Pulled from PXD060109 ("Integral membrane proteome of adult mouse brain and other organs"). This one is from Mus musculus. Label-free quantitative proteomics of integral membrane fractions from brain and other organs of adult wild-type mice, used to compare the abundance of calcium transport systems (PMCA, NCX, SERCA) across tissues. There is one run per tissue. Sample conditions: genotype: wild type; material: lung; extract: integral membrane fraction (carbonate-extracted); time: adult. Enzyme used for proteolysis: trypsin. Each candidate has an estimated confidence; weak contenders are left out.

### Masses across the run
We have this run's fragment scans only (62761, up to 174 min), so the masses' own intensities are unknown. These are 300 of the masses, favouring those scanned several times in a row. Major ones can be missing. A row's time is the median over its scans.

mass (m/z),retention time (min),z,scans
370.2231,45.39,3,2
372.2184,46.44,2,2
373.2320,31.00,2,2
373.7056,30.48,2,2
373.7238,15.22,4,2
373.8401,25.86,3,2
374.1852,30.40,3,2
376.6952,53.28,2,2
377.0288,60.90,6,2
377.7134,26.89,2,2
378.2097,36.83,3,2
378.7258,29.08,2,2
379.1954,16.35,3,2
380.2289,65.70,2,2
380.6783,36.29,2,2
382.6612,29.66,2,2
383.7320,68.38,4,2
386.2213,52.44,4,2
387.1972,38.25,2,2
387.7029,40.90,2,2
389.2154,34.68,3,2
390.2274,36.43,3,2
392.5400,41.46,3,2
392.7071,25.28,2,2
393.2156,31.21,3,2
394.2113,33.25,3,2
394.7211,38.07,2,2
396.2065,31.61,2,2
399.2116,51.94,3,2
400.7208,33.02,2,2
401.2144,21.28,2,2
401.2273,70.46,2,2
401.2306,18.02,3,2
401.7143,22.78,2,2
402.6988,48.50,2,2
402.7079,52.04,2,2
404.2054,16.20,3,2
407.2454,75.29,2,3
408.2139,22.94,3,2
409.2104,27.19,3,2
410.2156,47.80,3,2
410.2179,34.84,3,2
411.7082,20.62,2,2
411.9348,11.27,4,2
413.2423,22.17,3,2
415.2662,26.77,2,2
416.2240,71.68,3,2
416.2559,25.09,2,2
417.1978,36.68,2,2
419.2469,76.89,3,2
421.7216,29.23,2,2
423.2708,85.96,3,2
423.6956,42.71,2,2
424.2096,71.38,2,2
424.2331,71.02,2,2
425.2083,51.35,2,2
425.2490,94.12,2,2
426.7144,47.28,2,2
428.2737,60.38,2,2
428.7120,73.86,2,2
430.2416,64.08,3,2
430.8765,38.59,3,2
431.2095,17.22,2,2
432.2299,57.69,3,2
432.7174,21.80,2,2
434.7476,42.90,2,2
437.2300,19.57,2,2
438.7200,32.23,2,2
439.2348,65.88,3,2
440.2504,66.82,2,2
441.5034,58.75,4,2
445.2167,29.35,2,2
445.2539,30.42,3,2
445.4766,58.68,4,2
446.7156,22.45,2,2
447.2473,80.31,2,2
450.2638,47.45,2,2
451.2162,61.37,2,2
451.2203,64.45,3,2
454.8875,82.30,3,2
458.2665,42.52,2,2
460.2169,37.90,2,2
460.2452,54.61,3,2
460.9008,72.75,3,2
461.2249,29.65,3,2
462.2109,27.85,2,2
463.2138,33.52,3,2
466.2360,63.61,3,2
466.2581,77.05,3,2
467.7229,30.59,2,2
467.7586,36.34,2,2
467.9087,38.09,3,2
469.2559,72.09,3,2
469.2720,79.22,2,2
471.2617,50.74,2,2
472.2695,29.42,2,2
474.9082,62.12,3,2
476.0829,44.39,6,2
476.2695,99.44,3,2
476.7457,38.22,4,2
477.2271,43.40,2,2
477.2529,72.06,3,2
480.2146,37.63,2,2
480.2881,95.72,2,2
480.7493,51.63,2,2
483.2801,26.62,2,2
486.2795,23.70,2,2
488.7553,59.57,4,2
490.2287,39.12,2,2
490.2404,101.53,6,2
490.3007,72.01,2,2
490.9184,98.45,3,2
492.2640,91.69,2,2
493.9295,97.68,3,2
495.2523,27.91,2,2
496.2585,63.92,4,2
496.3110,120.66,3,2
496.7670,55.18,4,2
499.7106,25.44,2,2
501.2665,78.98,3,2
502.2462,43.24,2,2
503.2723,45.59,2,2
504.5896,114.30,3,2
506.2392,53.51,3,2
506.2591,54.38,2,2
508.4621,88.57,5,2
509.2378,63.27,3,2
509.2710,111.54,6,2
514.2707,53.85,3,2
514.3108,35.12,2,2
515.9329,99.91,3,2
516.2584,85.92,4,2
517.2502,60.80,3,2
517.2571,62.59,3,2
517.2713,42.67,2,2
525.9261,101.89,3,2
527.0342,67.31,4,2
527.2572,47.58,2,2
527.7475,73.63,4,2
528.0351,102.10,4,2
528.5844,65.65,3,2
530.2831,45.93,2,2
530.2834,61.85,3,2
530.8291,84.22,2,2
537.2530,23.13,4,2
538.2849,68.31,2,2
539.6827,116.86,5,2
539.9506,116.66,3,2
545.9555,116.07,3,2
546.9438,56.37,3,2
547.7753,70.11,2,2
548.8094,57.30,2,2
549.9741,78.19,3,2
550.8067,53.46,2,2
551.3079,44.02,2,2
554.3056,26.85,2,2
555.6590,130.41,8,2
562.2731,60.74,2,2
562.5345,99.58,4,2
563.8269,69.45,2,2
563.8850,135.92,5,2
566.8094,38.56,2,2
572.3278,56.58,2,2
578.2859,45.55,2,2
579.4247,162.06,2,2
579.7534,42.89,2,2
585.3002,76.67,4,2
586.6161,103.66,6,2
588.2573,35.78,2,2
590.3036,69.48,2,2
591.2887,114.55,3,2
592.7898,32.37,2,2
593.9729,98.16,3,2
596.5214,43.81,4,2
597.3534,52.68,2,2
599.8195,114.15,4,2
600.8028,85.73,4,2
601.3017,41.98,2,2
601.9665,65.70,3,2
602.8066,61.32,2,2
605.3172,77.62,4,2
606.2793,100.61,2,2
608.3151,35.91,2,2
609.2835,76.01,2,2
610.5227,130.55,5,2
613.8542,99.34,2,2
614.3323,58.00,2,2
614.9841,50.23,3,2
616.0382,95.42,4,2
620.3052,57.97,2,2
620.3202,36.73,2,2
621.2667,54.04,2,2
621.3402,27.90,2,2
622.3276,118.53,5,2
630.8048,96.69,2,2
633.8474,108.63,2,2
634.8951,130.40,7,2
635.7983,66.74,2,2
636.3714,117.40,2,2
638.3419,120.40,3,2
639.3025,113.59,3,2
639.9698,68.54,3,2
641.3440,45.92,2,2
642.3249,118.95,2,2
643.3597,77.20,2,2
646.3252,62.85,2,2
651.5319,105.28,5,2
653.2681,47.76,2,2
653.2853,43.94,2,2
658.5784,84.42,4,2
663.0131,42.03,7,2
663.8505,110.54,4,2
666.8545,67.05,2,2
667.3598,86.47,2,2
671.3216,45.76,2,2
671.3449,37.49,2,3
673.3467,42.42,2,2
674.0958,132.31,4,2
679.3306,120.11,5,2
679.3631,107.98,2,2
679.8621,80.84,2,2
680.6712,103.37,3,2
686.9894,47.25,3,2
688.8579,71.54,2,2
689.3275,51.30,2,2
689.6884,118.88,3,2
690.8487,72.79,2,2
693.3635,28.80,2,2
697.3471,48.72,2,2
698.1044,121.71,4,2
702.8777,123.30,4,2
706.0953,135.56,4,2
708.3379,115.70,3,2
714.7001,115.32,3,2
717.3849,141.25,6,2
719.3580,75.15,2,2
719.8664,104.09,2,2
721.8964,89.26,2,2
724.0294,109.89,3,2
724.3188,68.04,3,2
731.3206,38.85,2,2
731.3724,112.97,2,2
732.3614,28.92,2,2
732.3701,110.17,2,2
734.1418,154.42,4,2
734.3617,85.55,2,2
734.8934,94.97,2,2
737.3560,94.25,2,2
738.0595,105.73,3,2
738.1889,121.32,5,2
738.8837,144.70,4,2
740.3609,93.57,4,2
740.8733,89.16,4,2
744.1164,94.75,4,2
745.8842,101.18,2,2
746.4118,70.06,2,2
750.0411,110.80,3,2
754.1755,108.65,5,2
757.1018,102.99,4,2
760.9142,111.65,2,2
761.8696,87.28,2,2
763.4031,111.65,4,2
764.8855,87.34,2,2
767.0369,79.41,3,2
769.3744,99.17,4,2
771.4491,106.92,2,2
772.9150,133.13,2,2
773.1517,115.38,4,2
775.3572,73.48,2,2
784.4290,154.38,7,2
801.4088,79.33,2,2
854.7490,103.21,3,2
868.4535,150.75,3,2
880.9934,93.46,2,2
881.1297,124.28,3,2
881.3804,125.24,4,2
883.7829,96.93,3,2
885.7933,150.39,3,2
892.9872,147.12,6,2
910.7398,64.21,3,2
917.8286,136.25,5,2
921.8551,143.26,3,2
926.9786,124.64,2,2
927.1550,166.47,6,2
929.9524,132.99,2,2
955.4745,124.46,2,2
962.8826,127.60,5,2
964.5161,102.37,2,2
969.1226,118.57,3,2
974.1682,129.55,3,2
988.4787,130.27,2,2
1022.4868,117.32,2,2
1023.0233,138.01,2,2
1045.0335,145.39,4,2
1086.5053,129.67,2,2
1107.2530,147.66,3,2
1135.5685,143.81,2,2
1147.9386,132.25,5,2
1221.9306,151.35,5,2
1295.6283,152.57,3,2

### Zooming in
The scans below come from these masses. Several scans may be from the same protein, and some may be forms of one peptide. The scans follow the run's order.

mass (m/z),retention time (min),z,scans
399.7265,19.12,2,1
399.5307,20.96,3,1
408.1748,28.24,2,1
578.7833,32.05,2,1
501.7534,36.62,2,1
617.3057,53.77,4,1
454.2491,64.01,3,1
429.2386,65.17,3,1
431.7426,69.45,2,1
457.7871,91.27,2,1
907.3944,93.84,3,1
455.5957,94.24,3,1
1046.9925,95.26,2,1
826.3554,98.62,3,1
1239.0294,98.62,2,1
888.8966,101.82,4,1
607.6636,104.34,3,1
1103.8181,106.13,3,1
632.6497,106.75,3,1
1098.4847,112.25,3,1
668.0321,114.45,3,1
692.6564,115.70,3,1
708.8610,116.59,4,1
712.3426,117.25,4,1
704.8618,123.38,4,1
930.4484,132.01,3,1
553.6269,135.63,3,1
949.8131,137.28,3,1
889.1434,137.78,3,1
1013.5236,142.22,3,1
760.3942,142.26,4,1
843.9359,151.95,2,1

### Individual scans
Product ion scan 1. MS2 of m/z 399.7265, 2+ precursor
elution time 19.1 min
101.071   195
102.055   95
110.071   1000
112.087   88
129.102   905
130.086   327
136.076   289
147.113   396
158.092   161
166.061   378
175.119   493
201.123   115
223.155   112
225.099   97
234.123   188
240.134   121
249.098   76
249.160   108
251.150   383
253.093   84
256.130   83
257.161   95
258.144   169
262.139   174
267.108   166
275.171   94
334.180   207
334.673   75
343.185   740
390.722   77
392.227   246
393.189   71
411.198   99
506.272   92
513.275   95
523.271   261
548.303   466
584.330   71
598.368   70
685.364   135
Marked peaks:
* 101.07 = Q immonium
* 110.07 = H immonium
* 129.10 = y1-H2O
* 130.09 = y1-NH3
* 147.11 = y1
* 223.16 = a2
* 225.10 = int HS
* 251.15 = b2
* 257.16 = y2-H2O
* 258.14 = y2-NH3
* 275.17 = y2
* 334.18 = y6-H2O²⁺
* 334.67 = y6-NH3²⁺
* 343.19 = y6²⁺
* 390.72 = p-H2O²⁺
* 411.20 = int HSSV
* 506.27 = b5-H2O
* 548.30 = y5
* 685.36 = y6
Rank 1: IHSSVQK [98%]
Source protein: ER membrane protein complex subunit 1 (Emc1, Q8C7X2)

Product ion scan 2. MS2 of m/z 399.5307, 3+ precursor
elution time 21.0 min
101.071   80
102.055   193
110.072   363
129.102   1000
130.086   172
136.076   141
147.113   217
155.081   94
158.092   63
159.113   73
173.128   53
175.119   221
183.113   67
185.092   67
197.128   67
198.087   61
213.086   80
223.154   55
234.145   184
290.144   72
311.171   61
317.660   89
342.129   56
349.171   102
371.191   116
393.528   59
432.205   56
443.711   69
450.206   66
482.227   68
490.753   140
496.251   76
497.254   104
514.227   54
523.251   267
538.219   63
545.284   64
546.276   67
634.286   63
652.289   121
Marked peaks:
* 101.07 = Q immonium
* 102.06 = E immonium
* 129.10 = y1-H2O
* 130.09 = y1-NH3
* 147.11 = y1
* 393.53 = p-H2O³⁺
* 432.21 = b4
* 443.71 = b8-NH3²⁺
* 523.25 = y4
* 545.28 = b5
* 546.28 = y9-H2O²⁺
* 634.29 = y5-H2O
* 652.29 = y5
Rank 1: SSKEIETQM(ox)K [90%]
Source protein: Dynein regulatory complex subunit 2 (Ccdc65, Q8VHI7)

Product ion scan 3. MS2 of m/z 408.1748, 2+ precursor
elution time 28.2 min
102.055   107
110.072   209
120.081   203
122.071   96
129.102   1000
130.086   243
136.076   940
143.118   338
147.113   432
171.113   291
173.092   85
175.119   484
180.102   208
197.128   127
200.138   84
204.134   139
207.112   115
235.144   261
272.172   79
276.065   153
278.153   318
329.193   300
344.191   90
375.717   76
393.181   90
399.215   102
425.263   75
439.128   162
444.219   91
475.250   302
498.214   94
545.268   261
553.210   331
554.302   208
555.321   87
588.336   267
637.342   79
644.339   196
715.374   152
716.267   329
Marked peaks: none made
Rank 1: no peptide assigned

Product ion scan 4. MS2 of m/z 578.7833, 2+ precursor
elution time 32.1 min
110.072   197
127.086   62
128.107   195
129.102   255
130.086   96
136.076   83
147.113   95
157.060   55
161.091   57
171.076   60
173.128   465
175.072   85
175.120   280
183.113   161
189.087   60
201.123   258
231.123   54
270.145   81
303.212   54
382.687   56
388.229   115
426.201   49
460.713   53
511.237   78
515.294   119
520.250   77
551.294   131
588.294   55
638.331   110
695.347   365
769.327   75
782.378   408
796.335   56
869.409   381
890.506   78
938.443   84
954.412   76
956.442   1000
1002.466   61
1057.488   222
Marked peaks:
* 136.08 = Y immonium
* 157.06 = int SS-H2O
* 161.09 = int TS-CO
* 171.08 = int TS-H2O
* 173.13 = a2
* 175.07 = int SS
* 175.12 = y1
* 183.11 = b2-H2O
* 189.09 = int TS
* 201.12 = b2
* 270.15 = b3-H2O
* 382.69 = y8-H2O²⁺
* 388.23 = y4
* 426.20 = y9-H2O²⁺
* 551.29 = y5
* 638.33 = y6
* 695.35 = y7
* 769.33 = b8
* 782.38 = y8
* 869.41 = y9
* 956.44 = y10
* 1057.49 = y11
Rank 1: VTSSSGSYGGVR [99%]
Source protein: Keratin, type I cytoskeletal 19 (Krt19, P19001) (or a close relative)

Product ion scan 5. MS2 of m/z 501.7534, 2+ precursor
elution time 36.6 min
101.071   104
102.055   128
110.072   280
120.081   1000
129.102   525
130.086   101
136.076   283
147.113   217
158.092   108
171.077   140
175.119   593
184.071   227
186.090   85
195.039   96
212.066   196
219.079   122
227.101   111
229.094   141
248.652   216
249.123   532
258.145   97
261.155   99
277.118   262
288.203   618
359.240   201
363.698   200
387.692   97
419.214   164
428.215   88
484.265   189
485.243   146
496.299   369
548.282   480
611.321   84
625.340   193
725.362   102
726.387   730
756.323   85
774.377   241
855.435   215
Marked peaks:
* 102.06 = E immonium
* 110.07 = H immonium
* 120.08 = F immonium
* 158.09 = y1-NH3
* 175.12 = y1
* 248.65 = y4²⁺
* 249.12 = a2
* 277.12 = b2
* 288.20 = y2
* 359.24 = y3
* 363.70 = y6²⁺
* 419.21 = y7-H2O²⁺
* 428.22 = y7²⁺
* 496.30 = y4
* 625.34 = y5
* 726.39 = y6
* 855.44 = y7
Rank 1: FETEHALR [99%]
Source protein: Keratin, type I cytoskeletal 19 (Krt19, P19001) (or a close relative)

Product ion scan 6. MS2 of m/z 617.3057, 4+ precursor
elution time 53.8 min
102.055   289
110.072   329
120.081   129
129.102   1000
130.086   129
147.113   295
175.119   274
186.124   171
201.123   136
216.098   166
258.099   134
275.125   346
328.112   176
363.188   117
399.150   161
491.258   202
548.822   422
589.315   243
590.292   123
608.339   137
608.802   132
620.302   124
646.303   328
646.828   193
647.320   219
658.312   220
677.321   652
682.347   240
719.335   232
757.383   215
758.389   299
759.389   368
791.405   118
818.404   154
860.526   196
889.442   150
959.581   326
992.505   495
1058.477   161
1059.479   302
Marked peaks:
* 102.06 = E immonium
* 120.08 = F immonium
* 129.10 = y1-H2O
* 130.09 = y1-NH3
* 147.11 = y1
* 589.32 = y10²⁺
* 646.30 = b6
* 646.83 = y11²⁺
* 682.35 = y12²⁺
* 759.39 = b7
* 992.51 = y8
Rank 1: TKVDSDITNEADGKPQTFDKEK [90%]
Source protein: Interferon-inducible GTPase 1 (Iigp1, Q9QZ85)
Probable co-eluting peptide: LRSEDGVEGDLGETQSR [z=3] - y1 175.12, y4 491.26, y5 620.30, b6 658.31, y6 677.32, b7 757.38, b10 1058.48

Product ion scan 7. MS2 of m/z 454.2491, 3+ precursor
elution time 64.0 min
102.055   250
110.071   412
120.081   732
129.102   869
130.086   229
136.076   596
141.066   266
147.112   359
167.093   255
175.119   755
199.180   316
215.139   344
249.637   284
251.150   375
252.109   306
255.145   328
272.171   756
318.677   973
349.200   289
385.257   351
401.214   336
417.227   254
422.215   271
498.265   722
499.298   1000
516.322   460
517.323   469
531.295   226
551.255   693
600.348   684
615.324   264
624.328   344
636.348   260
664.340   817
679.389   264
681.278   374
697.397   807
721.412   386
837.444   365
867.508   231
Marked peaks:
* 102.06 = E immonium
* 110.07 = H immonium
* 175.12 = y1
* 215.14 = a2
* 252.11 = int GH(cam)
* 255.15 = y2-NH3
* 272.17 = y2
* 349.20 = y6²⁺
* 385.26 = y3
* 422.22 = int GH(cam)GL
* 499.30 = y4
* 531.30 = y9²⁺
* 551.26 = b5
* 600.35 = y5
* 615.32 = y11-H2O²⁺
* 624.33 = y11²⁺
* 636.35 = a6
* 664.34 = b6
* 679.39 = y6-H2O
* 697.40 = y6
* 867.51 = y8
Rank 1: LEGH(cam)GLPTNLPR [55%] or LE(cam)GHGLPTNLPR [15%]
The peaks do not settle the modification site.
Source protein: EH domain-containing protein 2 (Ehd2, Q8BH64), if the peptide is right

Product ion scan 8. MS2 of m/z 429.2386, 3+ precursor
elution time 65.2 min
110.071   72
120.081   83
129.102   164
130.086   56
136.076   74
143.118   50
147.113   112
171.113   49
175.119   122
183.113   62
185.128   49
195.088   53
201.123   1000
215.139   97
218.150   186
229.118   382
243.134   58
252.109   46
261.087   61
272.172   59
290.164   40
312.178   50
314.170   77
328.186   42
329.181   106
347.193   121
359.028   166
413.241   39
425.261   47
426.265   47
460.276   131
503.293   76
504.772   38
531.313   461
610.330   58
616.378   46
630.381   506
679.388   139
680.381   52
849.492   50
Marked peaks:
* 110.07 = H immonium
* 175.12 = y1
* 215.14 = a2
* 243.13 = b2
* 272.17 = y2
* 679.39 = y6
* 849.49 = y8
Rank 1: LEGHGLPT(-h2o)NLPR [35%]
Source protein: EH domain-containing protein 2 (Ehd2, Q8BH64), if the peptide is right

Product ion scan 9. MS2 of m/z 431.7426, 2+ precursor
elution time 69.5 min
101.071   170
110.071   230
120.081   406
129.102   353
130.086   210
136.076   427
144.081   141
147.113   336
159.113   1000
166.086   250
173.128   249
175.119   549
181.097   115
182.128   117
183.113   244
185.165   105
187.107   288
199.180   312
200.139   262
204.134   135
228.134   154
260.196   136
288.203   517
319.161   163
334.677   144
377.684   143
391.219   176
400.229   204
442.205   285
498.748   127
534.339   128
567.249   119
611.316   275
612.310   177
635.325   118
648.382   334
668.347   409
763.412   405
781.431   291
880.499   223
Marked peaks:
* 120.08 = F immonium
* 175.12 = y1
* 187.11 = a2
* 288.20 = y2
* 534.34 = y4
* 648.38 = y5
* 763.41 = y6
Rank 1: VDNFVLR [99%]
Source protein: SID1 transmembrane family member 2 (Sidt2, Q8CIF6)

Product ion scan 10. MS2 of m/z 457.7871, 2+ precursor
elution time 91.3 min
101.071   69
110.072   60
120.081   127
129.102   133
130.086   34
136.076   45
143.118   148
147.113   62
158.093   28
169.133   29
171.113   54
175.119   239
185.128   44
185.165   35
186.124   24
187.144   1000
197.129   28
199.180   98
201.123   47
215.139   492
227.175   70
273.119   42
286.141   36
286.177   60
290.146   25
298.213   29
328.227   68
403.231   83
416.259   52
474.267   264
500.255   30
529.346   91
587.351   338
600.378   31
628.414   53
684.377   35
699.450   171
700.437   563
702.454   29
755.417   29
Marked peaks:
* 158.09 = y1-NH3
* 175.12 = y1
* 185.13 = int LA
* 187.14 = a2
* 197.13 = b2-H2O
* 199.18 = int LL-CO
* 215.14 = b2
* 227.18 = int LL
* 273.12 = y2-NH3
* 290.15 = y2
* 298.21 = int LLA
* 328.23 = b3
* 403.23 = y3
* 474.27 = y4
* 587.35 = y5
* 700.44 = y6
Rank 1: TLLLAIDR [98%]
Source protein: SID1 transmembrane family member 2 (Sidt2, Q8CIF6)

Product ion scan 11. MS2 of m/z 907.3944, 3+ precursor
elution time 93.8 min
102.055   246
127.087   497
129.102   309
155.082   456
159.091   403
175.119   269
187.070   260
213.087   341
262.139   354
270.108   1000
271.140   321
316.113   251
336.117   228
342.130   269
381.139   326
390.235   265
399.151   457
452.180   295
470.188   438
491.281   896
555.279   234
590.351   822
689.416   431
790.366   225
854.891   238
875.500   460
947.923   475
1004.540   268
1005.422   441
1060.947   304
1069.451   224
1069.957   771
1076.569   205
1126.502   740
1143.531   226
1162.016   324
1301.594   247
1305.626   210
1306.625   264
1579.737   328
Marked peaks:
* 102.06 = E immonium
* 127.09 = a2
* 129.10 = y1-H2O
* 155.08 = b2
* 159.09 = W immonium
* 187.07 = int GE
* 213.09 = int PD
* 262.14 = y2
* 270.11 = b3
* 316.11 = int DEA
* 342.13 = int PDE
* 381.14 = b4-H2O
* 390.24 = y3
* 399.15 = b4
* 452.18 = b5-H2O
* 470.19 = b5
* 491.28 = y4
* 590.35 = y5
* 689.42 = y6
* 875.50 = y7
* 1004.54 = y8
* 1060.95 = y19-NH3²⁺
* 1069.45 = y19²⁺
* 1305.63 = y11
* 1306.63 = y11 M+1
Rank 1: GPDEAIEDGEEGSEDDAEWVVTKDK [99%]
Source protein: EH domain-containing protein 2 (Ehd2, Q8BH64)

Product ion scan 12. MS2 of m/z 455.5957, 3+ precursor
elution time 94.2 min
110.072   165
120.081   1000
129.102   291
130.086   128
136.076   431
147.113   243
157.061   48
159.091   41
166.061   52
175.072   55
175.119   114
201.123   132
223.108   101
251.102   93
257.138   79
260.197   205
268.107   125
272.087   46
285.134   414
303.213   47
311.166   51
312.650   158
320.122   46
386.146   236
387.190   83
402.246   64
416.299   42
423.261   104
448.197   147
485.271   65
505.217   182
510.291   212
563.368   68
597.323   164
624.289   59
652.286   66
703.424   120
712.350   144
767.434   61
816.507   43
Marked peaks:
* 120.08 = F immonium
* 175.12 = y1
* 303.21 = y2
* 416.30 = y3
* 485.27 = b5
* 563.37 = y4
* 703.42 = y6-CH4SO
* 767.43 = y6
* 816.51 = y7-CH4SO
Rank 1: KADGLLGM(ox)FLKR [99%]
Source protein: a variant or close relative of ER membrane protein complex subunit 1 (Emc1, Q8C7X2)

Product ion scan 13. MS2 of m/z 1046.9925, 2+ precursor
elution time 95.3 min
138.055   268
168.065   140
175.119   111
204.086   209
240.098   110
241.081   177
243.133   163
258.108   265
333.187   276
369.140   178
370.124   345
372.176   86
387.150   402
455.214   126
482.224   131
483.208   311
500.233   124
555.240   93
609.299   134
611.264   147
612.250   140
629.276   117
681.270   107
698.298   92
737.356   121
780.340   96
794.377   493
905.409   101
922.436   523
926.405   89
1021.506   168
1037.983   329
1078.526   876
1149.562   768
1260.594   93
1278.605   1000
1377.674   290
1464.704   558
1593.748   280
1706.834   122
Marked peaks:
* 175.12 = y1
* 240.10 = b2-H2O
* 241.08 = b2-NH3
* 243.13 = int EL
* 258.11 = b2
* 333.19 = y3
* 369.14 = b3-H2O
* 370.12 = b3-NH3
* 372.18 = int EEL
* 387.15 = b3
* 482.22 = b4-H2O
* 483.21 = b4-NH3
* 500.23 = b4
* 609.30 = y5
* 611.26 = b5-H2O
* 612.25 = b5-NH3
* 629.28 = b5
* 698.30 = b6-H2O
* 737.36 = y7
* 794.38 = y8
* 905.41 = y9-NH3
* 922.44 = y9
* 926.41 = b8-H2O
* 1021.51 = y10
* 1037.98 = p-H2O²⁺
* 1078.53 = y11
* 1149.56 = y12
* 1260.59 = y13-H2O
* 1278.61 = y13
* 1377.67 = y14
* 1464.70 = y15
* 1593.75 = y16
* 1706.83 = y17
Rank 1: QEELESVEAGVQGGAFEGTR [99%]
Source protein: EH domain-containing protein 2 (Ehd2, Q8BH64)

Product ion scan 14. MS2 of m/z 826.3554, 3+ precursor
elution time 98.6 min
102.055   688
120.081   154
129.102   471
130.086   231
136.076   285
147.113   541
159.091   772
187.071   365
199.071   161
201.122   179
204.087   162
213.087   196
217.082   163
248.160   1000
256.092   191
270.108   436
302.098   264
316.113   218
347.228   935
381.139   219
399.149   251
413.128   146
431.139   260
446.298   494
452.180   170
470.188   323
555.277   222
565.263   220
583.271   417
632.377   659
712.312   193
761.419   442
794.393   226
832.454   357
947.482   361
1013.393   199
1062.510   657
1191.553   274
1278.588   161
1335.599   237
Against scan 11, the neutral mass is about 243.12 Da lighter. Shared peaks include scan 11's b3, b4 and b5. Shifted by that mass: that scan's y3 to 147.11 (y1 here), y4 to 248.16 (y2 here), y5 to 347.23 (y3 here), y6 to 446.30 (y4 here), y7 to 632.38 (y5 here).
Marked peaks:
* 102.06 = E immonium
* 129.10 = y1-H2O
* 130.09 = y1-NH3
* 147.11 = y1
* 159.09 = W immonium
* 187.07 = int GE
* 199.07 = int SE-H2O
* 201.12 = int VT
* 213.09 = int PD
* 217.08 = int SE
* 248.16 = y2
* 270.11 = b3
* 302.10 = int EDG
* 316.11 = int DEA
* 347.23 = y3
* 381.14 = b4-H2O
* 399.15 = b4
* 431.14 = int EDGE
* 446.30 = y4
* 452.18 = b5-H2O
* 470.19 = b5
* 555.28 = a6
* 565.26 = b6-H2O
* 583.27 = b6
* 632.38 = y5
* 712.31 = b7
* 761.42 = y6
* 832.45 = y7
* 947.48 = y8
* 1062.51 = y9
* 1191.55 = y10
* 1278.59 = y11
* 1335.60 = y12
Rank 1: GPDEAIEDGEEGSEDDAEWVVTK [99%]
Source protein: EH domain-containing protein 2 (Ehd2, Q8BH64)

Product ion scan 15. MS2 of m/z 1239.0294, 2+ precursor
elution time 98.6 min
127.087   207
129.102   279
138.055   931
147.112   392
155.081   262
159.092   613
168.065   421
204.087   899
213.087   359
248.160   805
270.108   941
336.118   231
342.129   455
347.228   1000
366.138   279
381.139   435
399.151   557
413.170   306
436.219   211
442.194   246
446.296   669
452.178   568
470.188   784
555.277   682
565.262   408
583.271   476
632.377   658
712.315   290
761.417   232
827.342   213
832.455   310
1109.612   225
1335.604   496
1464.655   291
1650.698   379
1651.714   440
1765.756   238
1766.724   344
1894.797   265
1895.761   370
Same neutral mass as scan 14, at another charge and at about the same time. Recurring here: that scan's y1, y2, y3, y4, y5, y6, y7 and y12.
Marked peaks:
* 127.09 = a2
* 129.10 = y1-H2O
* 147.11 = y1
* 155.08 = b2
* 159.09 = W immonium
* 213.09 = int PD
* 248.16 = y2
* 270.11 = b3
* 342.13 = int PDE
* 347.23 = y3
* 381.14 = b4-H2O
* 399.15 = b4
* 442.19 = a5
* 446.30 = y4
* 452.18 = b5-H2O
* 470.19 = b5
* 555.28 = a6
* 565.26 = b6-H2O
* 583.27 = b6
* 632.38 = y5
* 712.32 = b7
* 761.42 = y6
* 827.34 = b8
* 832.46 = y7
* 1335.60 = y12
* 1464.66 = y13
* 1650.70 = y15
* 1651.71 = y15 M+1
Rank 1: GPDEAIEDGEEGSEDDAEWVVTK [99%]
Source protein: EH domain-containing protein 2 (Ehd2, Q8BH64)

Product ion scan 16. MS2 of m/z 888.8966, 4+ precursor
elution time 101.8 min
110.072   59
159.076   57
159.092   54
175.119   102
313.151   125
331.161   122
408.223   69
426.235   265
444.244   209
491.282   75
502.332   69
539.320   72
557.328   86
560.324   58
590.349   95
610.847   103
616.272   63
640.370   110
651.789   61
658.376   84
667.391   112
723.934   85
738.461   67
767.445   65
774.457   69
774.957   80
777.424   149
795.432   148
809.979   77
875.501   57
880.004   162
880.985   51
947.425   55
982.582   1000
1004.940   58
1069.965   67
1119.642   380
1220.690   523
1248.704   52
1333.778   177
Relative to scan 11, this peptide measures about 832.40 Da heavier. Recurring here: scan 11's y4, y5 and y7.
Marked peaks:
* 159.09 = W immonium
* 491.28 = y4
* 590.35 = y5
* 616.27 = b11²⁺
* 651.79 = b12²⁺
* 875.50 = y7
* 947.43 = y17²⁺
* 1004.94 = y18²⁺
Rank 1: M(ox)GPFVERGPDEAIEDGEEGSEDDAEWVVTKDK [60%]
Source protein: EH domain-containing protein 2 (Ehd2, Q8BH64), if the peptide is right
Probable co-eluting peptide: SAATLITHPFHVITLR [z=2] - b2 159.08, y1 175.12, b4 331.16, b5 444.24, y4 502.33, b6 557.33, b7 658.38, y6 738.46, b8 795.43, y8 982.58, y9 1119.64, y10 1220.69, y11 1333.78

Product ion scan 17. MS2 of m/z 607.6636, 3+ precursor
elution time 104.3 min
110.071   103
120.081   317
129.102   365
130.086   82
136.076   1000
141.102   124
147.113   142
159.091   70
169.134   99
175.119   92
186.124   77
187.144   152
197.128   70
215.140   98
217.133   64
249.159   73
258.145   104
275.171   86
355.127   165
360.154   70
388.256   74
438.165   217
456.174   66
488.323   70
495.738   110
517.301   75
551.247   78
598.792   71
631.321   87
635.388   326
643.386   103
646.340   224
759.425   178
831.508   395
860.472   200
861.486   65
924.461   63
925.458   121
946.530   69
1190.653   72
Marked peaks:
* 110.07 = H immonium
* 120.08 = F immonium
* 175.12 = y1
* 495.74 = b9²⁺
* 831.51 = y7
* 946.53 = y8
Rank 1: SVSGFLHFDTATKVRR [45%] or MLEILRYTHQFLQK via the M+1 peak [5%]
The fragments do not clearly separate these candidates.
Source protein: MKIAA0225 protein (Nup205, Q6ZQG1), if the peptide is right

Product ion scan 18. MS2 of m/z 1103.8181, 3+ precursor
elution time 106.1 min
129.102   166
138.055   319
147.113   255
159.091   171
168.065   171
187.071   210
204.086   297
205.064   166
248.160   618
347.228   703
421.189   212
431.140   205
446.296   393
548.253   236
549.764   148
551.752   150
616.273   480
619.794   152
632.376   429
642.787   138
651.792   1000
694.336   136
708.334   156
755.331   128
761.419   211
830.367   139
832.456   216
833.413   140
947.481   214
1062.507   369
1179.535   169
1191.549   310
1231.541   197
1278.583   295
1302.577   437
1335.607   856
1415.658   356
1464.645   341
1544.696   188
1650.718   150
Against scan 14, the neutral mass is about 832.39 Da heavier. The peaks in common include that scan's y5, y6, y7, y8, y9, y10, y11 and y12. Shifted by that mass: that scan's b4 to 1231.54 (b11 here), b5 to 1302.58 (b12 here), b6 to 1415.66 (b13 here), b7 to 1544.70 (b14 here).
Marked peaks:
* 129.10 = y1-H2O
* 147.11 = y1
* 159.09 = W immonium
* 187.07 = int GE
* 205.06 = b2
* 248.16 = y2
* 347.23 = y3
* 431.14 = int EDGE
* 446.30 = y4
* 548.25 = b5
* 551.75 = b10²⁺
* 616.27 = b11²⁺
* 632.38 = y5
* 642.79 = b12-H2O²⁺
* 651.79 = b12²⁺
* 708.33 = b13²⁺
* 761.42 = y6
* 830.37 = b15²⁺
* 832.46 = y7
* 947.48 = y8
* 1062.51 = y9
* 1191.55 = y10
* 1231.54 = b11
* 1278.58 = y11
* 1302.58 = b12
* 1335.61 = y12
* 1415.66 = b13
* 1464.65 = y13
* 1544.70 = b14
* 1650.72 = y15
Rank 1: M(ox)GPFVERGPDEAIEDGEEGSEDDAEWVVTK [99%]
Source protein: EH domain-containing protein 2 (Ehd2, Q8BH64)

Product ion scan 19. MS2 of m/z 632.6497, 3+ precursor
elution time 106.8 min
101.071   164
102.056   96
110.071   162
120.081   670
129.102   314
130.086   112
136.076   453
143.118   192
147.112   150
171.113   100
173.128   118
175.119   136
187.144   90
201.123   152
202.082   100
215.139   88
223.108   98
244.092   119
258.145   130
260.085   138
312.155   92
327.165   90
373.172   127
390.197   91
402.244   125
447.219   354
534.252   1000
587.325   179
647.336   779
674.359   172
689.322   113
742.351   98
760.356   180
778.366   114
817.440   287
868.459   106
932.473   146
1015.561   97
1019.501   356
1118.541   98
Marked peaks:
* 102.06 = E immonium
* 120.08 = F immonium
* 129.10 = y1-H2O
* 130.09 = y1-NH3
* 143.12 = int AV-CO
* 147.11 = y1
* 171.11 = int AV
* 173.13 = int LS-CO
* 187.14 = int TL-CO
* 201.12 = int LS
* 202.08 = b3
* 215.14 = int TL
* 244.09 = int NE
* 258.15 = y2-H2O
* 260.09 = int SDG
* 373.17 = y3-NH3
* 390.20 = y3
* 447.22 = y4
* 534.25 = y5
* 647.34 = y6
* 689.32 = b8-H2O
* 760.36 = b9-H2O
* 778.37 = b9
* 817.44 = y8
* 932.47 = y9
* 1019.50 = y10
Rank 1: GGSFSGTLAVSDGLLSGNEK [99%]
Source protein: Keratin, type I cytoskeletal 19 (Krt19, P19001) (or a close relative)

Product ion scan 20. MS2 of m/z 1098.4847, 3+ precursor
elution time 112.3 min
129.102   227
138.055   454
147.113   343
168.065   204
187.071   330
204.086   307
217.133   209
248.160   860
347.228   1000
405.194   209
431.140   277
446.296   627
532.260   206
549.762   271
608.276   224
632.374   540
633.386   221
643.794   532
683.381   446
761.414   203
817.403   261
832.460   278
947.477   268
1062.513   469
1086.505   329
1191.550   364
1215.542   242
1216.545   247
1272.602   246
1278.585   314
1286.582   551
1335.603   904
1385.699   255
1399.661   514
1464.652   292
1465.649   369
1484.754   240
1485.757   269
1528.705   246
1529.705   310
Against scan 18, the neutral mass is about 16.00 Da lighter. The peaks in common include scan 18's y6, y7, y8, y9, y10, y11, y12 and y13. Shifted by that mass, divided by the ion's charge: that scan's b5 to 532.26, b11 to 1215.54, b11²⁺ to 608.28, b12 to 1286.58, b12²⁺ to 643.79.
Marked peaks:
* 129.10 = y1-H2O
* 147.11 = y1
* 187.07 = int GE
* 248.16 = y2
* 347.23 = y3
* 431.14 = int EDGE
* 446.30 = y4
* 532.26 = b5
* 608.28 = b11²⁺
* 632.37 = y5
* 643.79 = b12²⁺
* 761.41 = y6
* 817.40 = b7
* 832.46 = y7
* 947.48 = y8
* 1062.51 = y9
* 1086.51 = b10
* 1191.55 = y10
* 1215.54 = b11
* 1216.55 = b11 M+1
* 1278.59 = y11
* 1286.58 = b12
* 1335.60 = y12
* 1399.66 = b13
* 1464.65 = y13
* 1465.65 = y13 M+1
* 1528.71 = b14
* 1529.71 = b14 M+1
Rank 1: MGPFVERGPDEAIEDGEEGSEDDAEWVVTK [99%]
Source protein: EH domain-containing protein 2 (Ehd2, Q8BH64)

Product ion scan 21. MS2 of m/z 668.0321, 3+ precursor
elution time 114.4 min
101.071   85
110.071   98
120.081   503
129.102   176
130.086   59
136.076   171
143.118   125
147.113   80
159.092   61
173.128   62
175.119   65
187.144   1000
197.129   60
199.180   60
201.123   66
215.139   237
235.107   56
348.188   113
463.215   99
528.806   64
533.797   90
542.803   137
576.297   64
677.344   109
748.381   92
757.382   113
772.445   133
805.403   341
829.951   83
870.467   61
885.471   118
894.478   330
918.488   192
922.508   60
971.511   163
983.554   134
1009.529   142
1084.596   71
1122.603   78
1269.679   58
Marked peaks:
* 129.10 = y1-H2O
* 130.09 = y1-NH3
* 147.11 = y1
* 187.14 = a2
* 197.13 = b2-H2O
* 215.14 = b2
* 348.19 = y3
* 463.22 = y4
* 533.80 = b9-H2O²⁺
* 542.80 = b9²⁺
* 576.30 = y5
* 677.34 = y6
* 748.38 = y7
* 772.45 = y14²⁺
* 805.40 = y8
* 829.95 = y15²⁺
* 885.47 = y16-H2O²⁺
* 894.48 = y16²⁺
* 918.49 = y9
* 971.51 = b8
* 1084.60 = b9
Rank 1: TIEDLRDKILGATIDNSK [99%]
Source protein: Keratin, type I cytoskeletal 19 (Krt19, P19001) (or a close relative)

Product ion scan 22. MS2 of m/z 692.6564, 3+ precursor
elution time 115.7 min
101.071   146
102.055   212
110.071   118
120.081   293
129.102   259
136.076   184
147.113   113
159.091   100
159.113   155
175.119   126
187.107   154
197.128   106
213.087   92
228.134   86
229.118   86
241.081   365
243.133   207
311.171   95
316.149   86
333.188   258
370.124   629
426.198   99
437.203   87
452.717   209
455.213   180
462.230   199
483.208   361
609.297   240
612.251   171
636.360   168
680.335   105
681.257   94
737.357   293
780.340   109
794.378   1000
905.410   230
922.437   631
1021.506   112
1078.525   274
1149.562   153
Against scan 13, the neutral mass is about 17.02 Da lighter. The peaks in common include scan 13's y3, y5, y7, y8, y9, y10, y11 and y12. Moved by the same mass: that scan's b2 to 241.08, b3 to 370.12, b4 to 483.21, b5 to 612.25.
Marked peaks:
* 101.07 = Q immonium
* 102.06 = E immonium
* 120.08 = F immonium
* 159.11 = int SV-CO
* 175.12 = y1
* 187.11 = int SV
* 213.09 = a2
* 228.13 = int VQ
* 229.12 = int VE
* 241.08 = b2
* 243.13 = int EL
* 316.15 = int ESV
* 333.19 = y3
* 370.12 = b3
* 452.72 = y9-H2O²⁺
* 455.21 = a4
* 462.23 = y4
* 483.21 = b4
* 609.30 = y5
* 612.25 = b5
* 680.34 = y6
* 737.36 = y7
* 780.34 = b7-H2O
* 794.38 = y8
* 905.41 = y9-NH3
* 922.44 = y9
* 1021.51 = y10
* 1078.53 = y11
* 1149.56 = y12
Rank 1: (pyro)-QEELESVEAGVQGGAFEGTR [99%]
Source protein: EH domain-containing protein 2 (Ehd2, Q8BH64)

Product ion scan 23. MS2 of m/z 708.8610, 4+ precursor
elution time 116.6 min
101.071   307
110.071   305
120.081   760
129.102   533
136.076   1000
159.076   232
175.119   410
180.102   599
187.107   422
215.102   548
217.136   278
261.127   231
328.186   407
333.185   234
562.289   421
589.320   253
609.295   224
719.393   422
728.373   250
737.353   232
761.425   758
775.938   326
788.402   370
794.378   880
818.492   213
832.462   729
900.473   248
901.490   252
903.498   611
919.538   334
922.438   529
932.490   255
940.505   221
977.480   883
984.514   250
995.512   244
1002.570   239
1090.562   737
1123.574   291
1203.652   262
Against scan 13, the neutral mass is about 739.44 Da heavier. Recurring here: scan 13's y1, y3, y5, y7, y8 and y9.
Marked peaks:
* 101.07 = Q immonium
* 120.08 = F immonium
* 175.12 = y1
* 261.13 = b2
* 333.19 = y3
* 609.30 = y5
* 728.37 = b12²⁺
* 737.35 = y7
* 794.38 = y8
* 922.44 = y9
Rank 1: LM(ox)PLLRQEELESVEAGVQGGAFEGTR [90%]
Source protein: EH domain-containing protein 2 (Ehd2, Q8BH64)

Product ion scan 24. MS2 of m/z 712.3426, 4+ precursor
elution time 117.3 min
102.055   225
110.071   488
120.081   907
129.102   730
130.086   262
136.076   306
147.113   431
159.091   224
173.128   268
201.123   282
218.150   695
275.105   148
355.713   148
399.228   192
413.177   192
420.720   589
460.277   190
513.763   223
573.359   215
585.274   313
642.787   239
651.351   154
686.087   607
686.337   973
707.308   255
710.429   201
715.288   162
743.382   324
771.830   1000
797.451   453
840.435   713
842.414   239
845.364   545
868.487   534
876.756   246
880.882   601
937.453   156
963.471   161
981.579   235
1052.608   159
Marked peaks: none made
Rank 1: unassigned

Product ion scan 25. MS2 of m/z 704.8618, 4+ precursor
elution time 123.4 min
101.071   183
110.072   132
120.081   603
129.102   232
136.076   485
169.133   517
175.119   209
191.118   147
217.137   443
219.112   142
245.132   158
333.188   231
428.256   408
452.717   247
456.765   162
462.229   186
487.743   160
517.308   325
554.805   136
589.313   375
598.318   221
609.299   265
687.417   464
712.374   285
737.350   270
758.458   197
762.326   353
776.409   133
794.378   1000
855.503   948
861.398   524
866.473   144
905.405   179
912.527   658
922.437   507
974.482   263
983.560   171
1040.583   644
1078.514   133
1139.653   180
Compared with scan 23, the neutral mass is about 16.00 Da lighter. Shared peaks include scan 23's y1, y3, y5, y7, y8 and y9. Moved by the same mass: scan 23's b2 to 245.13.
Marked peaks:
* 101.07 = Q immonium
* 120.08 = F immonium
* 175.12 = y1
* 217.14 = a2
* 245.13 = b2
* 333.19 = y3
* 452.72 = y9-H2O²⁺
* 462.23 = y4
* 609.30 = y5
* 737.35 = y7
* 794.38 = y8
* 905.41 = y9-NH3
* 922.44 = y9
Rank 1: LMPLLRQEELESVEAGVQGGAFEGTR [90%]
Source protein: EH domain-containing protein 2 (Ehd2, Q8BH64)

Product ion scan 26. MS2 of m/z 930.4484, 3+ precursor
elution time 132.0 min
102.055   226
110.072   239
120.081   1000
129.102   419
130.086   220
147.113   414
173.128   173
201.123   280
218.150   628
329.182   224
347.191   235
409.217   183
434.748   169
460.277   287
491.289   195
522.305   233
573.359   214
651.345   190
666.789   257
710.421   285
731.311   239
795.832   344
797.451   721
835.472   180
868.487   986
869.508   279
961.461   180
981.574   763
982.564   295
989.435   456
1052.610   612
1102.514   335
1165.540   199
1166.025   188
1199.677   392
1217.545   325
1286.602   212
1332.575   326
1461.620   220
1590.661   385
Marked peaks:
* 102.06 = E immonium
* 110.07 = H immonium
* 120.08 = F immonium
* 129.10 = y1-H2O
* 130.09 = y1-NH3
* 147.11 = y1
* 173.13 = a2
* 201.12 = b2
* 218.15 = y2
* 329.18 = y3-H2O
* 347.19 = y3
* 409.22 = int LASH
* 434.75 = y8²⁺
* 460.28 = y4
* 491.29 = y9²⁺
* 573.36 = y5
* 666.79 = b12²⁺
* 710.42 = y6
* 731.31 = b13²⁺
* 795.83 = b14²⁺
* 797.45 = y7
* 868.49 = y8
* 981.57 = y9
* 989.44 = b9
* 1052.61 = y10
* 1102.51 = b10
* 1165.54 = b21²⁺
* 1199.68 = y11
* 1217.55 = b11
* 1286.60 = b23²⁺
* 1332.58 = b12
* 1461.62 = b13
* 1590.66 = b14
Rank 1: LSDVDRDGMLDDEEFALASHLIEAK [99%]
Source protein: EH domain-containing protein 2 (Ehd2, Q8BH64)

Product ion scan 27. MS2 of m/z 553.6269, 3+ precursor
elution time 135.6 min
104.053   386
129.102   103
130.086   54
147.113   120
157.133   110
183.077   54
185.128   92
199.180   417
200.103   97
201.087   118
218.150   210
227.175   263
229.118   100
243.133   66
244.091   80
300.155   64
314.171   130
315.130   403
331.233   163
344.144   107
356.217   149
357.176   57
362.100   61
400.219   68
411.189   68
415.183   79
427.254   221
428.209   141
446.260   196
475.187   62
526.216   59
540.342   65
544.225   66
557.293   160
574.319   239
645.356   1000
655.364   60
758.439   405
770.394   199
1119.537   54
Marked peaks:
* 104.05 = M immonium
* 129.10 = y1-H2O
* 130.09 = y1-NH3
* 147.11 = y1
* 157.13 = int AL-CO
* 183.08 = int EA-H2O
* 185.13 = int AL
* 199.18 = a2
* 200.10 = int AQ
* 201.09 = int EA
* 218.15 = y2
* 227.18 = b2
* 229.12 = int LD
* 243.13 = int LE
* 244.09 = int QD
* 300.16 = int ALD
* 314.17 = int LEA
* 315.13 = int AQD
* 331.23 = y3
* 344.14 = int LDD
* 356.22 = b3
* 357.18 = int QDI
* 362.10 = int DDM
* 415.18 = int ALDD
* 427.25 = b4
* 446.26 = y4
* 475.19 = int LDDM
* 540.34 = b5
* 557.29 = y5-NH3
* 574.32 = y5
* 645.36 = y6
* 655.36 = b6
* 758.44 = y7
* 770.39 = b7
* 1119.54 = y10
Rank 1: LLEALDDMLAQDIAK [99%]
Source protein: EH domain-containing protein 2 (Ehd2, Q8BH64)

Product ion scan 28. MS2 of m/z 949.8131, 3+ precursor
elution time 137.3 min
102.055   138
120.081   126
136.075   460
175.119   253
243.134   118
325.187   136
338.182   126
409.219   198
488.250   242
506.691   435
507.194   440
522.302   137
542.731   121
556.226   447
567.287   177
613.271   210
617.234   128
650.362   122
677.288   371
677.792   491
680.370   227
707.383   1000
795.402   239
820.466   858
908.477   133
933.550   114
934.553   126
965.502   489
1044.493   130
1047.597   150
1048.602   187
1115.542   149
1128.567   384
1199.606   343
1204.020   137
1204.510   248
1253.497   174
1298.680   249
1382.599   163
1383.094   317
Marked peaks:
* 102.06 = E immonium
* 136.08 = Y immonium
* 175.12 = y1
* 488.25 = b5-H2O
* 567.29 = y4
* 680.37 = y5
* 795.40 = y6
* 908.48 = y7
* 965.50 = y8
* 1128.57 = y9
* 1199.61 = y10
* 1298.68 = y11
Rank 1: GIYTAPSGLESTC(cam)LVVAYGLDIYQTR [90%]
Source protein: ER membrane protein complex subunit 1 (Emc1, Q8C7X2)

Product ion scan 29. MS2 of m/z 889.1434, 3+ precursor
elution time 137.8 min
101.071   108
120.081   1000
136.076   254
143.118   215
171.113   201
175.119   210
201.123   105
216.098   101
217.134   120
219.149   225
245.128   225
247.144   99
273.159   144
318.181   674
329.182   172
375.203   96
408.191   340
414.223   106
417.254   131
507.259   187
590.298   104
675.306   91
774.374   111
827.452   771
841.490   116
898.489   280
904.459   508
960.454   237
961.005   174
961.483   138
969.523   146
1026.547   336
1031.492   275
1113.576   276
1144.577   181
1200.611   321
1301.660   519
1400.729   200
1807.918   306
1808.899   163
Marked peaks:
* 101.07 = Q immonium
* 120.08 = F immonium
* 136.08 = Y immonium
* 143.12 = a2
* 171.11 = b2
* 175.12 = y1
* 201.12 = int SL
* 216.10 = int QS
* 217.13 = int PF-CO
* 219.15 = int FV-CO
* 245.13 = int PF
* 247.14 = int FV
* 318.18 = b3
* 329.18 = int QSL
* 375.20 = int FVQ
* 408.19 = int PFY
* 417.25 = b4
* 507.26 = int PFYV
* 827.45 = y7
* 898.49 = y8
* 904.46 = y17²⁺
* 961.01 = y18²⁺
* 969.52 = y9
* 1026.55 = y10
* 1113.58 = y11
* 1200.61 = y12
* 1301.66 = y13
* 1400.73 = y14
* 1807.92 = y17
Rank 1: GIFVQSLIPFYVTSSGAAPASFLHR [99%]
Source protein: Inactive hydroxysteroid dehydrogenase-like protein 1 (Hsdl1, Q8BTX9)

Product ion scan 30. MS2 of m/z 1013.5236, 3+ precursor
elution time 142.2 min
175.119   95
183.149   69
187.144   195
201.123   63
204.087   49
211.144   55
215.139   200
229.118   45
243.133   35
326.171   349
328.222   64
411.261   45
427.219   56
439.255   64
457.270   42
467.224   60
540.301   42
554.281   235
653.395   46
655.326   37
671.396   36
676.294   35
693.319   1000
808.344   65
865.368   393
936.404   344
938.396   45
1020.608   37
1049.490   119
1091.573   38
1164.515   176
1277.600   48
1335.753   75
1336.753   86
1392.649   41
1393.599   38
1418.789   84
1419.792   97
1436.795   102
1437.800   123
Marked peaks:
* 175.12 = y1
* 183.15 = int PL-CO
* 187.14 = a2
* 201.12 = int SL
* 211.14 = int PL
* 215.14 = b2
* 229.12 = int LD
* 243.13 = int LE
* 326.17 = int PLD
* 328.22 = b3
* 427.22 = int LDTP
* 439.26 = b4-H2O
* 457.27 = b4
* 467.22 = y3
* 540.30 = b5-H2O
* 554.28 = int PLDID
* 671.40 = b6
* 676.29 = y5-NH3
* 693.32 = y5
* 808.34 = y6
* 865.37 = y7
* 936.40 = y8
* 1020.61 = b9
* 1049.49 = y9
* 1164.52 = y10
* 1277.60 = y11
* 1335.75 = b12
* 1336.75 = b12 M+1
* 1418.79 = b13-H2O
* 1419.79 = b13-H2O M+1
* 1436.80 = b13
* 1437.80 = b13 M+1
Rank 1: TLLETLLVHSLDTPLDIDIAGDPEYER [99%]
Source protein: Protocadherin 1 (Pcdh1, F7BJK1)

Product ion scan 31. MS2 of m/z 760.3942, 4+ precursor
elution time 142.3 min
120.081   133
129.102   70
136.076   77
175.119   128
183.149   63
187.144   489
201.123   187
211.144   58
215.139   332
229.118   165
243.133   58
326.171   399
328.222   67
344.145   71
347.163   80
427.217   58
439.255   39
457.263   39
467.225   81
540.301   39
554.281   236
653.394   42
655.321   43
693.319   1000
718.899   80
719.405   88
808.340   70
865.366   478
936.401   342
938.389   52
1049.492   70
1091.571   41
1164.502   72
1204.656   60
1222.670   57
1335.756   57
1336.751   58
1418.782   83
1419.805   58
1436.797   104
The same neutral mass as scan 30, at another charge and at about the same time. Shared peaks include that scan's y1, y3, y5, y6, y7, y8, y9 and y10.
Marked peaks:
* 136.08 = Y immonium
* 175.12 = y1
* 183.15 = int PL-CO
* 187.14 = a2
* 201.12 = int SL
* 211.14 = int PL
* 215.14 = b2
* 229.12 = int LD
* 243.13 = int LE
* 326.17 = int PLD
* 328.22 = b3
* 344.15 = int DID
* 347.16 = y5²⁺
* 427.22 = int LDTP
* 439.26 = b4-H2O
* 457.26 = b4
* 467.23 = y3
* 540.30 = b5-H2O
* 554.28 = int PLDID
* 653.39 = b6-H2O
* 693.32 = y5
* 718.90 = b13²⁺
* 719.41 = b13²⁺ M+1
* 808.34 = y6
* 865.37 = y7
* 936.40 = y8
* 1049.49 = y9
* 1164.50 = y10
* 1335.76 = b12
* 1336.75 = b12 M+1
* 1418.78 = b13-H2O
* 1436.80 = b13
Rank 1: TLLETLLVHSLDTPLDIDIAGDPEYER [98%]
Source protein: Protocadherin 1 (Pcdh1, F7BJK1)

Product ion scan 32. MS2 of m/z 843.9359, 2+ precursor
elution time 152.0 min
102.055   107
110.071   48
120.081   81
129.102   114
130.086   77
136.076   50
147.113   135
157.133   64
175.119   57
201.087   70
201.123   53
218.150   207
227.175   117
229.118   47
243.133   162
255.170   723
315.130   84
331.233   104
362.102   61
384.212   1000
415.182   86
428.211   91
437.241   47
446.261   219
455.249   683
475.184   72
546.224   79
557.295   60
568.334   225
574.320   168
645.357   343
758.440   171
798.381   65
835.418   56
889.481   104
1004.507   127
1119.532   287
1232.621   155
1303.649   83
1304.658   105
Against scan 27, the neutral mass is about 28.00 Da heavier. The peaks in common include that scan's y1, y2, y3, y4, y5, y6, y7 and y10. Shifted by that mass: scan 27's b2 to 255.17, b3 to 384.21, b4 to 455.25, b5 to 568.33, b7 to 798.38.
Marked peaks:
* 102.06 = E immonium
* 129.10 = y1-H2O
* 130.09 = y1-NH3
* 147.11 = y1
* 201.09 = int EA
* 201.12 = y2-NH3
* 218.15 = y2
* 227.18 = a2
* 229.12 = int LD
* 243.13 = int LE
* 255.17 = b2
* 315.13 = int AQD
* 331.23 = y3
* 362.10 = int DDM
* 384.21 = b3
* 415.18 = int ALDD
* 428.21 = int LAQD
* 437.24 = b4-H2O
* 446.26 = y4
* 455.25 = b4
* 475.18 = int LDDM
* 557.30 = y5-NH3
* 568.33 = b5
* 574.32 = y5
* 645.36 = y6
* 758.44 = y7
* 798.38 = b7
* 835.42 = p-NH3²⁺
* 889.48 = y8
* 1004.51 = y9
* 1119.53 = y10
* 1232.62 = y11
* 1303.65 = y12
* 1304.66 = y12 M+1
Rank 1: (fo)-LLEALDDMLAQDIAK [90%]
Source protein: EH domain-containing protein 2 (Ehd2, Q8BH64)

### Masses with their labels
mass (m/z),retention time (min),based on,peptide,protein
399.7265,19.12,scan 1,IHSSVQK,Emc1
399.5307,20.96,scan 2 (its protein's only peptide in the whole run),SSKEIETQM(ox)K,Ccdc65 (rests on one peptide)
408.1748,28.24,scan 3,unassigned,-
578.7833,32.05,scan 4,VTSSSGSYGGVR,Krt19 (or a close relative)
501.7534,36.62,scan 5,FETEHALR,Krt19 (or a close relative)
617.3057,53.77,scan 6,TKVDSDITNEADGKPQTFDKEK,Iigp1
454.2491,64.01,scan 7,LEGH(cam)GLPTNLPR (uncertain),"Ehd2, if the peptide is right"
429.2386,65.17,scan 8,LEGHGLPT(-h2o)NLPR (only a guess),"Ehd2, if the peptide is right"
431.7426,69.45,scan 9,VDNFVLR,Sidt2
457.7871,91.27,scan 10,TLLLAIDR,Sidt2
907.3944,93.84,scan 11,GPDEAIEDGEEGSEDDAEWVVTKDK,Ehd2
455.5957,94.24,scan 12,KADGLLGM(ox)FLKR,a variant or close relative of Emc1
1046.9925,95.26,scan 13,QEELESVEAGVQGGAFEGTR,Ehd2
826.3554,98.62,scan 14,GPDEAIEDGEEGSEDDAEWVVTK,Ehd2
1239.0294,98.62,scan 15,GPDEAIEDGEEGSEDDAEWVVTK,Ehd2
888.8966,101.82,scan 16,M(ox)GPFVERGPDEAIEDGEEGSEDDAEWVVTKDK (uncertain),"Ehd2, if the peptide is right"
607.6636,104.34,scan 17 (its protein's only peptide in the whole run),SVSGFLHFDTATKVRR (only a guess),"Nup205, if the peptide is right (rests on one peptide)"
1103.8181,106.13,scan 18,M(ox)GPFVERGPDEAIEDGEEGSEDDAEWVVTK,Ehd2
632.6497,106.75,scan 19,GGSFSGTLAVSDGLLSGNEK,Krt19 (or a close relative)
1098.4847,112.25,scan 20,MGPFVERGPDEAIEDGEEGSEDDAEWVVTK,Ehd2
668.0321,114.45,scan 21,TIEDLRDKILGATIDNSK,Krt19 (or a close relative)
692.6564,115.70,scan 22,(pyro)-QEELESVEAGVQGGAFEGTR,Ehd2
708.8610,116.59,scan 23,LM(ox)PLLRQEELESVEAGVQGGAFEGTR,Ehd2
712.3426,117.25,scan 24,unassigned,-
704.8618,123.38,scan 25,LMPLLRQEELESVEAGVQGGAFEGTR,Ehd2
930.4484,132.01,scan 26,LSDVDRDGMLDDEEFALASHLIEAK,Ehd2
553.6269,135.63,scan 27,LLEALDDMLAQDIAK,Ehd2
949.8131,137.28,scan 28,GIYTAPSGLESTC(cam)LVVAYGLDIYQTR,Emc1
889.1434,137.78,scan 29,GIFVQSLIPFYVTSSGAAPASFLHR,Hsdl1
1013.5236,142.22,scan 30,TLLETLLVHSLDTPLDIDIAGDPEYER,Pcdh1
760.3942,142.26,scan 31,TLLETLLVHSLDTPLDIDIAGDPEYER,Pcdh1
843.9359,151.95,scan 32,(fo)-LLEALDDMLAQDIAK,Ehd2

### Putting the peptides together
- Scans 1, 12 and 28: 3 peptides of ER membrane protein complex subunit 1 (Emc1, Q8C7X2) or of its close relatives.
- Scans 4, 5, 19 and 21: 4 peptides of Keratin, type I cytoskeletal 19 (Krt19, P19001). These scans cover residues 53-84, 136-153 and 172-179 of its 403 residues.
- Scans 9 and 10: 2 peptides of SID1 transmembrane family member 2 (Sidt2, Q8CIF6). These scans cover residues 151-157 and 326-333 of its 832 residues.
- Scans 11, 13, 14, 15, 18, 20, 22, 23, 25, 26, 27 and 32: 7 peptides of EH domain-containing protein 2 (Ehd2, Q8BH64). These scans cover residues 378-450 and 492-516 of its 543 residues. Scans 7, 8 and 16 may belong here too.